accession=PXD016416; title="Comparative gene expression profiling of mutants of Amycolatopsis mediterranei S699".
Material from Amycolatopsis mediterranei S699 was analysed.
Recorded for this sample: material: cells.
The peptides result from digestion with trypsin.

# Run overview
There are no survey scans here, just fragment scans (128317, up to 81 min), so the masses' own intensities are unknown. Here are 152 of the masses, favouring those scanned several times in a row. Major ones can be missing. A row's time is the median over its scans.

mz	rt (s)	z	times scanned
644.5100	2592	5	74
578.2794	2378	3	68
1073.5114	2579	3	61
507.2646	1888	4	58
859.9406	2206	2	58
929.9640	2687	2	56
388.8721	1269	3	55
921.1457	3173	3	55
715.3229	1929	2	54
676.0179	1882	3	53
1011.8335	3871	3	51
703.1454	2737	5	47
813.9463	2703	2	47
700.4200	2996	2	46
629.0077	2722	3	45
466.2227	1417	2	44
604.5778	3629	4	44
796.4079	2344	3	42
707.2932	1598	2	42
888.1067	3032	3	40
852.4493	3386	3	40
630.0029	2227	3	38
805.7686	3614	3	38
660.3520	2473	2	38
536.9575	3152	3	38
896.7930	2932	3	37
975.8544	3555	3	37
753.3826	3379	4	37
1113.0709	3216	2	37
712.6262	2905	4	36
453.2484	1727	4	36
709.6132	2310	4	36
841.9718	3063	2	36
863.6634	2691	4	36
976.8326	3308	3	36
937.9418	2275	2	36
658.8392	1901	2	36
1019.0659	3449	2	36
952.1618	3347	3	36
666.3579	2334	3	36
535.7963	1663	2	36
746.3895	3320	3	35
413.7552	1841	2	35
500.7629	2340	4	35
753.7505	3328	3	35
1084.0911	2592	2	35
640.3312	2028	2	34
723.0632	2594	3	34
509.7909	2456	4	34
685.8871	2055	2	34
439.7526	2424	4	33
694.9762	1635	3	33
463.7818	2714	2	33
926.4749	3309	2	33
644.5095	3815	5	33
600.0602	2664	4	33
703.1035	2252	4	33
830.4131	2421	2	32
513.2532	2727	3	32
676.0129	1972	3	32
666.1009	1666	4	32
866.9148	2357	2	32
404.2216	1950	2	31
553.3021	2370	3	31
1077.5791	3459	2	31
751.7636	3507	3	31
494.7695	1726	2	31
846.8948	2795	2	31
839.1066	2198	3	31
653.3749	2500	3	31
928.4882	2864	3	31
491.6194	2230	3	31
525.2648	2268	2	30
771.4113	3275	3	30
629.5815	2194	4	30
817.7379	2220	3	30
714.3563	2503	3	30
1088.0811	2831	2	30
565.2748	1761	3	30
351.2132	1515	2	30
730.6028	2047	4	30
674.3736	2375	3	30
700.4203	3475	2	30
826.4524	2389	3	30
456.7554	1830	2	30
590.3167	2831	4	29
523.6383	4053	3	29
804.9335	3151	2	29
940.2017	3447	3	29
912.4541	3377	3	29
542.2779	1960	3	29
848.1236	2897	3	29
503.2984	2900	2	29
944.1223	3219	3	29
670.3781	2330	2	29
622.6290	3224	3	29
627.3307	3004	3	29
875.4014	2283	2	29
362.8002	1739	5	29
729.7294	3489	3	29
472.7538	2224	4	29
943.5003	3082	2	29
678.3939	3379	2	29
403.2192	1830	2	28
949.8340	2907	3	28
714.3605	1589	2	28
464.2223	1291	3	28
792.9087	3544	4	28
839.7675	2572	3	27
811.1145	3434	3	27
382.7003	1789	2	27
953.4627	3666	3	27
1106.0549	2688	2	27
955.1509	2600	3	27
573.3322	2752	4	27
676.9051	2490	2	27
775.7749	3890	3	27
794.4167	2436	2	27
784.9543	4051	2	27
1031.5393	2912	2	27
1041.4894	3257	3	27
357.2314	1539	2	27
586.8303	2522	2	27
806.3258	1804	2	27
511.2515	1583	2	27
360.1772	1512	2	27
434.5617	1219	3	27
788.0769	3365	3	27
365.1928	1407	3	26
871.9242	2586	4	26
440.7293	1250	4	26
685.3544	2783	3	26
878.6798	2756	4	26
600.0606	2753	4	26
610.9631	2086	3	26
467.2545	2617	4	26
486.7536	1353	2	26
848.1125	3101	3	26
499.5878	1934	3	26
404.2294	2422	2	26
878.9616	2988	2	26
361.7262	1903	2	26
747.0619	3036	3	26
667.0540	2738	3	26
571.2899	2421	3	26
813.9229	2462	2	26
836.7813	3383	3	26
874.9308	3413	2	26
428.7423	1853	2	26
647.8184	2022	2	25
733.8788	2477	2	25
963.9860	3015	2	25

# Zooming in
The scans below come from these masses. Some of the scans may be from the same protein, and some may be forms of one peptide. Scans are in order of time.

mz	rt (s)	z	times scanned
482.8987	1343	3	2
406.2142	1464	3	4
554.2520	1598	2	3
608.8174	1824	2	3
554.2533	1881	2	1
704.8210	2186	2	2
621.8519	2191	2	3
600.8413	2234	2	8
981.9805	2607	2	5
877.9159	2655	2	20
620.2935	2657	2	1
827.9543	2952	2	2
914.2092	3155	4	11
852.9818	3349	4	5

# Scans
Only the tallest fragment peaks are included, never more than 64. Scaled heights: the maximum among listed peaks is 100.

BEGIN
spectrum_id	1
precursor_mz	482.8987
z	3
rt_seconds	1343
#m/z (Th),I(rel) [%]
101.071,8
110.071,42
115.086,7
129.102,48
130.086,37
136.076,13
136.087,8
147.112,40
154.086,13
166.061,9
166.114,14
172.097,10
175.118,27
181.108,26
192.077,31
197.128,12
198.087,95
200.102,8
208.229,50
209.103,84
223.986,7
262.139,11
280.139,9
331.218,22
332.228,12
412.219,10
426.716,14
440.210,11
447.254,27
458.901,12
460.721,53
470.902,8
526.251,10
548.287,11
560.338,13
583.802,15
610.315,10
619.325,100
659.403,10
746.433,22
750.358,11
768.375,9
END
Ion assignments: 147.112 is y1, 332.228 is y3, 447.254 is y4, 560.338 is y5, 659.403 is y6, 746.433 is y7, 129.102 is y1-18, 130.086 is y1-17, 101.071 is Q immonium
Putative IDs:
1. NGDDGNQSVIDGKK - 0.90
Source protein: Magnesium transporter (RAM_06025, A0A9R0NSC8)

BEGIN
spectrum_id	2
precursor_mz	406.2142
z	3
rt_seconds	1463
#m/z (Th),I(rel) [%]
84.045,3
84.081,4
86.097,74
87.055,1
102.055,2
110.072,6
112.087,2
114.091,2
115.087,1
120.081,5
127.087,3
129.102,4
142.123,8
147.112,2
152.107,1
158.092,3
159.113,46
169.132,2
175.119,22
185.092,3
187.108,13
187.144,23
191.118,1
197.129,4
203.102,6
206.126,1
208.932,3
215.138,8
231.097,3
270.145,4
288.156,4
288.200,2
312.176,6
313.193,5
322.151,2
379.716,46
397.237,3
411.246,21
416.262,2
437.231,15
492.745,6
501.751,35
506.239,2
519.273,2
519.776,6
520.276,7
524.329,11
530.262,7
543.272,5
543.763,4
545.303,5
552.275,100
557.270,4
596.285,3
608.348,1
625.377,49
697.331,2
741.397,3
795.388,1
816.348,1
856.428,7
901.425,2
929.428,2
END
Ion assignments: 175.119 is y1, 288.200 is y2, 416.262 is y3, 545.303 is y4, 379.716 is y6^2+, 437.231 is y7^2+, 501.751 is y8^2+, 552.275 is y9^2+, 215.138 is b2, 929.428 is b8, 158.092 is y1-17, 741.397 is y6-17, 856.428 is y7-17, 492.745 is y8-18^2+, 543.272 is y9-18^2+, 543.763 is y9-17^2+, 197.129 is b2-18, 187.144 is a2, 203.102 is int. TE-28, 231.097 is int. TE, 84.045 is E-18 immonium, 86.097 is L/I immonium, 102.055 is E immonium, 112.087 is R-17 immonium
Putative IDs:
1. ITEDGREQLR - 0.99
Source protein: Metal-sulfur cluster biosynthetic protein (RAM_14405, A0A9R0U846)
Likely co-fragmented peptide: SVTIVHR [z=2] - 187.108 is b2, 288.156 is b3, 312.176 is y2, 411.246 is y3, 524.329 is y4, 625.377 is y5

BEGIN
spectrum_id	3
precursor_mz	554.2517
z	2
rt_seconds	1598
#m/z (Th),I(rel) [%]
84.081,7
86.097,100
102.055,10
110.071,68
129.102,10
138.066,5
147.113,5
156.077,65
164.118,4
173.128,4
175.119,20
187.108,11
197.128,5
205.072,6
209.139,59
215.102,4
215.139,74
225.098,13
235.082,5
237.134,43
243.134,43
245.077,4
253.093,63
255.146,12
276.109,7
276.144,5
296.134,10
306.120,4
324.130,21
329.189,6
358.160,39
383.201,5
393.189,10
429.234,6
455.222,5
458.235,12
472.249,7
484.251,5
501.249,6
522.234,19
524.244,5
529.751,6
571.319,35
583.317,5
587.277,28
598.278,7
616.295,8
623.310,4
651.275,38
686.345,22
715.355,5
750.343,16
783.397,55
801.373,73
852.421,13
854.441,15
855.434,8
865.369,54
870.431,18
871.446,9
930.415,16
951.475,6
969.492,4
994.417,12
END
Ion assignments: 175.119 is y1, 393.189 is y3, 522.234 is y4, 651.275 is y5, 750.343 is y6, 865.369 is y7, 994.417 is y8, 243.134 is b2, 358.160 is b3, 458.235 is y4-64, 587.277 is y5-64, 686.345 is y6-64, 801.373 is y7-64, 930.415 is y8-64, 215.139 is a2, 86.097 is L/I immonium, 102.055 is E immonium
Putative IDs:
1. LEDVEEAM(+15.99)R - 0.99
Source protein: Metal-sulfur cluster biosynthetic protein (RAM_14405, A0A9R0U846)

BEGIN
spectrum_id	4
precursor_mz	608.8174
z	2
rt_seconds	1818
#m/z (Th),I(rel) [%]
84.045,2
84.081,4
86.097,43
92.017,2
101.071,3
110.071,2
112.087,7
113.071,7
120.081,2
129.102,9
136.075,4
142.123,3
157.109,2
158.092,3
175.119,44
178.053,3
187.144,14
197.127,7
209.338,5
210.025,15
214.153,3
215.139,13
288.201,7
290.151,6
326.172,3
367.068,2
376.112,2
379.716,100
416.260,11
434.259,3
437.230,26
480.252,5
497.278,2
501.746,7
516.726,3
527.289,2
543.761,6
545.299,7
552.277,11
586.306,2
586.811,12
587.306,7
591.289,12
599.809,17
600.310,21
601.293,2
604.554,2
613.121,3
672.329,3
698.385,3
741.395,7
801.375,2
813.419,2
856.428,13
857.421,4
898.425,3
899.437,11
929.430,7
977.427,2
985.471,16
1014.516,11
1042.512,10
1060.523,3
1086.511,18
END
Same neutral mass as scan 2, at another charge, but 6 min later. Shared peaks include scan 2's y1, y2, y3, y4, y6^2+, y7^2+, y8^2+ and y9^2+.
Ion assignments: 175.119 is y1, 288.201 is y2, 416.260 is y3, 545.299 is y4, 379.716 is y6^2+, 437.230 is y7^2+, 501.746 is y8^2+, 552.277 is y9^2+, 215.139 is b2, 672.329 is b6, 801.375 is b7, 929.430 is b8, 1042.512 is b9, 157.109 is y1-18, 158.092 is y1-17, 527.289 is y4-18, 741.395 is y6-17, 856.428 is y7-17, 985.471 is y8-17, 1086.511 is y9-17, 543.761 is y9-17^2+, 197.127 is b2-18, 326.172 is b3-18, 187.144 is a2, 1014.516 is a9, 599.809 is p-18^2+, 84.045 is E-18 immonium, 86.097 is L/I immonium, 101.071 is Q immonium, 112.087 is R-17 immonium, 600.310 is p-18^2+ M+1
Putative IDs:
1. ITEDGREQLR - 0.99
Source protein: Metal-sulfur cluster biosynthetic protein (RAM_14405, A0A9R0U846)

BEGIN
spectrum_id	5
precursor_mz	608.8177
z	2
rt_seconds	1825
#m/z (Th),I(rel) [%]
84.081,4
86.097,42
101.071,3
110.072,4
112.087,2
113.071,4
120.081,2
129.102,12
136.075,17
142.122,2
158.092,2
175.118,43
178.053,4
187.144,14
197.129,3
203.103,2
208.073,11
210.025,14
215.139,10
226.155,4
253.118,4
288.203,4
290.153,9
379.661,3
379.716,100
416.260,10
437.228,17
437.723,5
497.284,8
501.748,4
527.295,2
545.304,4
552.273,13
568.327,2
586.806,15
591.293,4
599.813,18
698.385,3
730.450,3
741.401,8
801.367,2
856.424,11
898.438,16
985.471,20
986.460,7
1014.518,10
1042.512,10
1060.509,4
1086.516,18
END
The same neutral mass as scan 2, at another charge, but 6 min later. Shared peaks include scan 2's y1, y2, y3, y4, y6^2+, y7^2+, y8^2+ and y9^2+.
Ion assignments: 175.118 is y1, 288.203 is y2, 416.260 is y3, 545.304 is y4, 379.716 is y6^2+, 437.228 is y7^2+, 501.748 is y8^2+, 552.273 is y9^2+, 215.139 is b2, 801.367 is b7, 1042.512 is b9, 158.092 is y1-17, 527.295 is y4-18, 741.401 is y6-17, 856.424 is y7-17, 985.471 is y8-17, 1086.516 is y9-17, 197.129 is b2-18, 187.144 is a2, 1014.518 is a9, 599.813 is p-18^2+, 86.097 is L/I immonium, 101.071 is Q immonium, 112.087 is R-17 immonium
Putative IDs:
1. ITEDGREQLR - 0.99
Source protein: Metal-sulfur cluster biosynthetic protein (RAM_14405, A0A9R0U846)

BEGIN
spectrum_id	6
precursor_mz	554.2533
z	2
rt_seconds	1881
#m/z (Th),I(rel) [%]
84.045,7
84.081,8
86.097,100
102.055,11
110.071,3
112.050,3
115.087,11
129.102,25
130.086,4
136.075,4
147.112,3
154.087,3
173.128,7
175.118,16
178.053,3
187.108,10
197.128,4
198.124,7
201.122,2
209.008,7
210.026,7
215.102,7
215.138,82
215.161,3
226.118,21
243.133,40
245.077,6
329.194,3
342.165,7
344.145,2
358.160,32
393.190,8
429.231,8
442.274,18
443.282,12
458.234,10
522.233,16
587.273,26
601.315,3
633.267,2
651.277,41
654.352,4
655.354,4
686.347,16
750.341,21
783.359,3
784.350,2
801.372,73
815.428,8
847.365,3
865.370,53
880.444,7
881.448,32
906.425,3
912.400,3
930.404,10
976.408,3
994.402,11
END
The same precursor as scan 3, but 5 min later. The peaks in common include scan 3's b3, y1, y3, y4, y5, y6, y7 and y8.
Ion assignments: 175.118 is y1, 393.190 is y3, 522.233 is y4, 651.277 is y5, 750.341 is y6, 865.370 is y7, 994.402 is y8, 243.133 is b2, 358.160 is b3, 329.194 is y3-64, 458.234 is y4-64, 587.273 is y5-64, 633.267 is y5-18, 686.347 is y6-64, 801.372 is y7-64, 847.365 is y7-18, 976.408 is y8-18, 215.138 is a2, 187.108 is int. DV-28, 215.102 is int. DV, 245.077 is int. ED, 344.145 is int. EDV, 84.045 is E-18 immonium, 86.097 is L/I immonium, 102.055 is E immonium
Putative IDs:
1. LEDVEEAM(+15.99)R - 0.99
Source protein: Metal-sulfur cluster biosynthetic protein (RAM_14405, A0A9R0U846)

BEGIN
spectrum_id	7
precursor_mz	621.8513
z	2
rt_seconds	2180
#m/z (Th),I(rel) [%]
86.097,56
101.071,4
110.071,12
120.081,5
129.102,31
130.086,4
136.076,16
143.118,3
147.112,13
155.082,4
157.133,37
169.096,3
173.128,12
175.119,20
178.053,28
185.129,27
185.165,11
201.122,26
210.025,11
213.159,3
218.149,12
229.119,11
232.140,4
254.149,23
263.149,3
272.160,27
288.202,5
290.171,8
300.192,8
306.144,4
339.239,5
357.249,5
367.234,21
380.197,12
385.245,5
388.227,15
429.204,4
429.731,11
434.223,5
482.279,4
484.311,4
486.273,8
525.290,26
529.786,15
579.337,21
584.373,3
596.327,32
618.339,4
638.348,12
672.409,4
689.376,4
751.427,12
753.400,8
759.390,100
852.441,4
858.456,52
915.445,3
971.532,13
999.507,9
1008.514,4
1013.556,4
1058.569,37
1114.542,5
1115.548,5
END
Ion assignments: 175.119 is y1, 232.140 is y2, 388.227 is y4, 525.290 is y5, 596.327 is y6, 759.390 is y7, 380.197 is y7^2+, 858.456 is y8, 429.731 is y8^2+, 971.532 is y9, 486.273 is y9^2+, 1058.569 is y10, 529.786 is y10^2+, 185.129 is b2, 272.160 is b3, 385.245 is b4, 484.311 is b5, 254.149 is b3-18, 367.234 is b4-18, 157.133 is a2, 357.249 is a4, 173.128 is int. LS-28, 185.165 is int. LV-28, 201.122 is int. LS, 213.159 is int. LV, 300.192 is int. SLV, 86.097 is L/I immonium, 110.071 is H immonium, 136.076 is Y immonium
Putative IDs:
1. ALSLVYAHGVGR - 0.99
Source protein: Oxygenase subunit protein (RAM_26830, A0A9R0UAK2)
Likely co-fragmented peptide: KDFYAALSEAK [z=2] - 147.112 is y1, 218.149 is y2, 434.223 is y4, 618.339 is y6, 689.376 is y7, 852.441 is y8, 999.507 is y9, 1114.542 is y10

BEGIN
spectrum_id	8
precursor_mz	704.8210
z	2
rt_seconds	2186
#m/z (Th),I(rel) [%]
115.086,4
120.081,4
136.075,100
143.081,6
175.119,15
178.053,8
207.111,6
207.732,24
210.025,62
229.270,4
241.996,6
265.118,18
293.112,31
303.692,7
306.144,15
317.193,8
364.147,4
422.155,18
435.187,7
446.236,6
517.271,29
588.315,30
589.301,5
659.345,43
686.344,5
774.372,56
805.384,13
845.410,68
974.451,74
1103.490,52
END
Ion assignments: 175.119 is y1, 317.193 is y3, 446.236 is y4, 517.271 is y5, 588.315 is y6, 659.345 is y7, 774.372 is y8, 845.410 is y9, 974.451 is y10, 1103.490 is y11, 143.081 is b2, 306.144 is b3, 435.187 is b4, 115.086 is a2, 265.118 is int. YE-28, 293.112 is int. YE, 364.147 is int. AYE, 422.155 is int. YEE, 136.075 is Y immonium
Putative IDs:
1. AAYEEADAAAEAAR - 0.99
Source protein: Uncharacterized protein (RAM_39275, A0A9R0P4Y5)

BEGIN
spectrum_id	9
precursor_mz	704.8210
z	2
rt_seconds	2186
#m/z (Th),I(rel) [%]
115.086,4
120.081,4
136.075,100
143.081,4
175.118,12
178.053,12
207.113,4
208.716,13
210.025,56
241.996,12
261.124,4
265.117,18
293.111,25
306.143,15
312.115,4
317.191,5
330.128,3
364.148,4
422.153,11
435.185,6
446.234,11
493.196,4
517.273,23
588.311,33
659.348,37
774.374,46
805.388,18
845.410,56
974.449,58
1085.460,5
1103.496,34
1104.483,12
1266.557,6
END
The same precursor as scan 8 and at about the same time. Recurring here: scan 8's y4, y5, y6, y7, y8, y9, y10 and y11.
Ion assignments: 175.118 is y1, 317.191 is y3, 446.234 is y4, 517.273 is y5, 588.311 is y6, 659.348 is y7, 774.374 is y8, 845.410 is y9, 974.449 is y10, 1103.496 is y11, 1266.557 is y12, 143.081 is b2, 306.143 is b3, 435.185 is b4, 115.086 is a2, 265.117 is int. YE-28, 293.111 is int. YE, 330.128 is int. EEA, 364.148 is int. AYE, 422.153 is int. YEE, 136.075 is Y immonium
Putative IDs:
1. AAYEEADAAAEAAR - 0.99
Source protein: Uncharacterized protein (RAM_39275, A0A9R0P4Y5)

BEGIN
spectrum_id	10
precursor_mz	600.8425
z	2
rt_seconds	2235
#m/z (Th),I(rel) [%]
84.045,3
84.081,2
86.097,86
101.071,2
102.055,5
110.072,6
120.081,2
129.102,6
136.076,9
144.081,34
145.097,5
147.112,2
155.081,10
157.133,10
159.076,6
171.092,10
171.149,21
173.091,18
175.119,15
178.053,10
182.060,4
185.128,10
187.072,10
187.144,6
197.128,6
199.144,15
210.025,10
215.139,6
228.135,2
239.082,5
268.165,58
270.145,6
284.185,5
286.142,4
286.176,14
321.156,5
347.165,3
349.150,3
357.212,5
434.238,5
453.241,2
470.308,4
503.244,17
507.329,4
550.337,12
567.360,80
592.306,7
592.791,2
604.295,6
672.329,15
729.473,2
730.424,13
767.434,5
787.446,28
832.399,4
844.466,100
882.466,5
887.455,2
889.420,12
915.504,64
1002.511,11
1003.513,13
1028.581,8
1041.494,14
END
Ion assignments: 175.119 is y1, 470.308 is y4, 567.360 is y5, 730.424 is y6, 787.446 is y7, 844.466 is y8, 915.504 is y9, 1028.581 is y10, 173.091 is b2, 286.176 is b3, 357.212 is b4, 550.337 is y5-17, 155.081 is b2-18, 268.165 is b3-18, 453.241 is b6-18, 145.097 is a2, 157.133 is int. LA-28, 171.149 is int. VV-28, 185.128 is int. LA, 187.144 is int. TL-28, 197.128 is int. PV, 199.144 is int. VV, 215.139 is int. TL, 349.150 is int. AGGY, 86.097 is L/I immonium, 136.076 is Y immonium
Putative IDs:
1. ATLAGGYPPVVR - 0.99
Source protein: Oxygenase subunit protein (RAM_26830, A0A9R0UAK2)

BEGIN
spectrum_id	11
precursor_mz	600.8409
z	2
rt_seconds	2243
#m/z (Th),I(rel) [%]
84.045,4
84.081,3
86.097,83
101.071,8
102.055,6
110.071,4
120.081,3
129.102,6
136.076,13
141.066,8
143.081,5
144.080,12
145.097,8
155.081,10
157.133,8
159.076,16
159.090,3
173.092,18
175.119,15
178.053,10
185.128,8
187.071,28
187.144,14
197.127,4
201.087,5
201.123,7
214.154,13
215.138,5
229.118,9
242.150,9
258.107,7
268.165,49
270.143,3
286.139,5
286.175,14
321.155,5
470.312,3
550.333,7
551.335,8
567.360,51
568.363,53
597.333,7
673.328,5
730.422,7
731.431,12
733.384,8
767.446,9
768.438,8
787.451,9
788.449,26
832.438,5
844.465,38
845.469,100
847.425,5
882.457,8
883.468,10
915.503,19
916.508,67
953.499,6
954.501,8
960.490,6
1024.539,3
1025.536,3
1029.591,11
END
The same precursor as scan 10 and at about the same time. Shared peaks include that scan's b3, y1, y4, y5, y6, y7, y8 and y9.
Ion assignments: 175.119 is y1, 470.312 is y4, 567.360 is y5, 730.422 is y6, 787.451 is y7, 844.465 is y8, 915.503 is y9, 173.092 is b2, 286.175 is b3, 550.333 is y5-17, 155.081 is b2-18, 268.165 is b3-18, 145.097 is a2, 242.150 is int. LAG, 86.097 is L/I immonium, 136.076 is Y immonium
Putative IDs:
1. ATLAGGYPPVVR - 0.99
Source protein: Oxygenase subunit protein (RAM_26830, A0A9R0UAK2)

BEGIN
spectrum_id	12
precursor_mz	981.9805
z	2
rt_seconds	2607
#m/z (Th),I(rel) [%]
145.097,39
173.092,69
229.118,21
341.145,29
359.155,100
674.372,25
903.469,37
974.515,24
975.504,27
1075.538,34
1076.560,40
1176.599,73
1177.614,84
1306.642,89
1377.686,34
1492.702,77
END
Ion assignments: 674.372 is y6, 903.469 is y8, 974.515 is y9, 1176.599 is y11, 173.092 is b2, 359.155 is b4, 341.145 is b4-18, 145.097 is a2, 229.118 is int. DL
Putative IDs:
1. TAADLDAETTATQDLDLAK - 0.90
Source protein: Metal-sulfur cluster biosynthetic protein (RAM_14405, A0A9R0U846)

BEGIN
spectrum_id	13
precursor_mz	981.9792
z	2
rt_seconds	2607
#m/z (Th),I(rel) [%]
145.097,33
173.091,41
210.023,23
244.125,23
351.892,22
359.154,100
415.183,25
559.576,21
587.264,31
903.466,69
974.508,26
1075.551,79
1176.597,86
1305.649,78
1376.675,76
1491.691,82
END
The same precursor as scan 12 and at about the same time. The peaks in common include scan 12's b2, b4, y8, y9 and y11.
Ion assignments: 903.466 is y8, 974.508 is y9, 1075.551 is y10, 1176.597 is y11, 1305.649 is y12, 1376.675 is y13, 1491.691 is y14, 173.091 is b2, 244.125 is b3, 359.154 is b4, 587.264 is b6, 145.097 is a2
Putative IDs:
1. TAADLDAETTATQDLDLAK - 0.99
Source protein: Metal-sulfur cluster biosynthetic protein (RAM_14405, A0A9R0U846)

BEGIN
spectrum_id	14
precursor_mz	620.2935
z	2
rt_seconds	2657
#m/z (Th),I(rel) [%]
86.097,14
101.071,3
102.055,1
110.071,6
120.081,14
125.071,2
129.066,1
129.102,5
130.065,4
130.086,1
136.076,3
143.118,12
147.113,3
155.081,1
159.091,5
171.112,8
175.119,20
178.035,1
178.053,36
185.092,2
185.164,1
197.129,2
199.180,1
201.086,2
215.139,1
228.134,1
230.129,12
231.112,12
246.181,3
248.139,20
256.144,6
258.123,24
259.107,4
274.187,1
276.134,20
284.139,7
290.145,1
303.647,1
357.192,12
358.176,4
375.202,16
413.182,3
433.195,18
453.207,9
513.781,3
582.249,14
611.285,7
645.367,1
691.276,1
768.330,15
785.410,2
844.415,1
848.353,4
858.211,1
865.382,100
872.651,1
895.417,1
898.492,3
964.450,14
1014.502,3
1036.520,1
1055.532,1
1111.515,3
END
Ion assignments: 175.119 is y1, 290.145 is y2, 453.207 is y3, 582.249 is y4, 768.330 is y5, 865.382 is y6, 433.195 is y6^2+, 964.450 is y7, 1111.515 is y8, 276.134 is b2, 375.202 is b3, 848.353 is y6-17, 258.123 is b2-18, 259.107 is b2-17, 357.192 is b3-18, 358.176 is b3-17, 101.071 is a1, 248.139 is a2, 611.285 is p-18^2+, 197.129 is int. VP, 256.144 is int. PW-28, 284.139 is int. PW, 413.182 is int. PWE, 691.276 is int. PWEYD, 102.055 is E immonium, 120.081 is F immonium, 136.076 is Y immonium, 159.091 is W immonium
Putative IDs:
1. QFVPWEYDR - 0.99
Source protein: Oxygenase subunit protein (RAM_26830, A0A9R0UAK2)

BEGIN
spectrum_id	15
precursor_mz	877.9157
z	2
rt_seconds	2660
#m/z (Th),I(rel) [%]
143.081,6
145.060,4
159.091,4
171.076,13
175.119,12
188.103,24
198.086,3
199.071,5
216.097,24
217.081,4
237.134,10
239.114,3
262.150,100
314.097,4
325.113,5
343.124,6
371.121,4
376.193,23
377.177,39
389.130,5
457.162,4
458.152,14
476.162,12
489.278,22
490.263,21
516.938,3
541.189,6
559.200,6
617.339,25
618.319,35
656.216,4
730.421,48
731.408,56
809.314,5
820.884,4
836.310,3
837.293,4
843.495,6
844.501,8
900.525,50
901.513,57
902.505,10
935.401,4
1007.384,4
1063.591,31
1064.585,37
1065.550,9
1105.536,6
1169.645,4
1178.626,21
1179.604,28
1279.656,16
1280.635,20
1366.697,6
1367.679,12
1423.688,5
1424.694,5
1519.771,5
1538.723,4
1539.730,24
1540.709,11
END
Ion assignments: nothing assigned
Putative IDs: none found
Some peaks fit a peptide that may have been co-isolated: NTDGSTDYGILQINSR [z=2] - 175.119 is y1, 216.097 is b2, 262.150 is y2, 376.193 is y3, 489.278 is y4, 617.339 is y5, 730.421 is y6, 900.525 is y8, 1063.591 is y9, 1279.656 is y11, 1366.697 is y12

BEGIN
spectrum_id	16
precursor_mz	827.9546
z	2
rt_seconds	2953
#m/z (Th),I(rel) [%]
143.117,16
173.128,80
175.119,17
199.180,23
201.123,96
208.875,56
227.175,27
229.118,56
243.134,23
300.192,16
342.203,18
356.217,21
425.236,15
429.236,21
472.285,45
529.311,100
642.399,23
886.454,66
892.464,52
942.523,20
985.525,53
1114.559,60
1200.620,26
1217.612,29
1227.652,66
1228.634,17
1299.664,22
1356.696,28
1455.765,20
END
Ion assignments: nothing assigned
Putative IDs: unknown
Some peaks fit a peptide that may have been co-isolated: TVVELEVDEIGPSLR [z=2] - 175.119 is y1, 201.123 is b2, 300.192 is b3, 429.236 is b4, 472.285 is y4, 529.311 is y5, 985.525 is y9, 1227.652 is y11, 1356.696 is y12, 1455.765 is y13

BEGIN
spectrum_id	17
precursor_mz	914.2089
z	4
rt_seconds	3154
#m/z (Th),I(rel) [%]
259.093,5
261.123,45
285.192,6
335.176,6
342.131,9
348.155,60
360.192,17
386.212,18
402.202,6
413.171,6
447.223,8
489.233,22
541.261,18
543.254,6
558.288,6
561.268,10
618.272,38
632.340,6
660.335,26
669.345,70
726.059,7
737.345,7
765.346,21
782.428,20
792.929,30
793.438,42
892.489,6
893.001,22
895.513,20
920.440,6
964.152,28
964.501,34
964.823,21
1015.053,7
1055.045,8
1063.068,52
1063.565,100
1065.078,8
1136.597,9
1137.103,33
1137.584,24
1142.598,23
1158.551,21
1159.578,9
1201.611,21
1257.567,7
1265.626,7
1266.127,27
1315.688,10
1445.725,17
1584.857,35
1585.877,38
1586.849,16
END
Ion assignments: nothing assigned
Putative IDs: no reliable match

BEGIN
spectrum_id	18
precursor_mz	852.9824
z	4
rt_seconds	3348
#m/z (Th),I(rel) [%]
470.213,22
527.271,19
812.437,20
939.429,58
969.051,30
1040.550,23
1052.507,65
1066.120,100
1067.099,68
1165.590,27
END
Ion assignments: 812.437 is y8, 969.051 is y19^2+, 1066.120 is y21^2+, 939.429 is b8, 470.213 is b8^2+, 1052.507 is b9, 1165.590 is b10
Putative IDs:
1. HVTEWTNALLLPPPPHVLQILGVAGQNPAVAR - 0.60
Source protein: Oxygenase subunit protein (RAM_26830, A0A9R0UAK2), if the peptide is right

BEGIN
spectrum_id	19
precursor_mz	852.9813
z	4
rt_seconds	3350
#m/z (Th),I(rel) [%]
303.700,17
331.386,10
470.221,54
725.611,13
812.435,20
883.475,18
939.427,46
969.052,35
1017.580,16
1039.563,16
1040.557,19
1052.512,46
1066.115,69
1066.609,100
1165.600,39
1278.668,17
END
Ion assignments: 812.435 is y8, 883.475 is y9, 1039.563 is y11, 969.052 is y19^2+, 1017.580 is y20^2+, 1066.115 is y21^2+, 939.427 is b8, 470.221 is b8^2+, 1052.512 is b9, 1165.600 is b10, 1278.668 is b11, 1040.557 is y11 M+1, 1066.609 is y21^2+ M+1
Putative IDs:
1. HVTEWTNALLLPPPPHVLQILGVAGQNPAVAR - 0.90
Source protein: Oxygenase subunit protein (RAM_26830, A0A9R0UAK2)

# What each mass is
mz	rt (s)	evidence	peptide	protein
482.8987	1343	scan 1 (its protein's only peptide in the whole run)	NGDDGNQSVIDGKK	Magnesium transporter (A0A9R0NSC8) (rests on one peptide)
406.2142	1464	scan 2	ITEDGREQLR	Metal-sulfur cluster biosynthetic protein (A0A9R0U846)
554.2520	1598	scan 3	LEDVEEAM(+15.99)R	Metal-sulfur cluster biosynthetic protein (A0A9R0U846)
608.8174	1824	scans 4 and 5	ITEDGREQLR	Metal-sulfur cluster biosynthetic protein (A0A9R0U846)
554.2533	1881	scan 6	LEDVEEAM(+15.99)R	Metal-sulfur cluster biosynthetic protein (A0A9R0U846)
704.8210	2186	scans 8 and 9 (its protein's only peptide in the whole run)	AAYEEADAAAEAAR	Uncharacterized protein (A0A9R0P4Y5) (rests on one peptide)
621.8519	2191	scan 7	ALSLVYAHGVGR	Oxygenase subunit protein (A0A9R0UAK2)
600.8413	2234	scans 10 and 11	ATLAGGYPPVVR	Oxygenase subunit protein (A0A9R0UAK2)
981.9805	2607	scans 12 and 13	TAADLDAETTATQDLDLAK	Metal-sulfur cluster biosynthetic protein (A0A9R0U846)
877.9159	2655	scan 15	not assigned	-
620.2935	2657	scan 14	QFVPWEYDR	Oxygenase subunit protein (A0A9R0UAK2)
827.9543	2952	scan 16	not assigned	-
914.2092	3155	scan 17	not assigned	-
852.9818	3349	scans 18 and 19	HVTEWTNALLLPPPPHVLQILGVAGQNPAVAR	Oxygenase subunit protein (A0A9R0UAK2)

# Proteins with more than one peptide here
- Scans 2, 3, 4, 5, 6, 12 and 13: 3 peptides of Metal-sulfur cluster biosynthetic protein (RAM_14405, A0A9R0U846). These scans cover residues 14-41 and 118-127 of its 133 residues.
- Scans 7, 10, 11, 14 and 19: 4 peptides of Oxygenase subunit protein (RAM_26830, A0A9R0UAK2). These scans cover residues 169-180, 248-256, 267-278 and 348-379 of its 408 residues. Scan 18 may belong here too.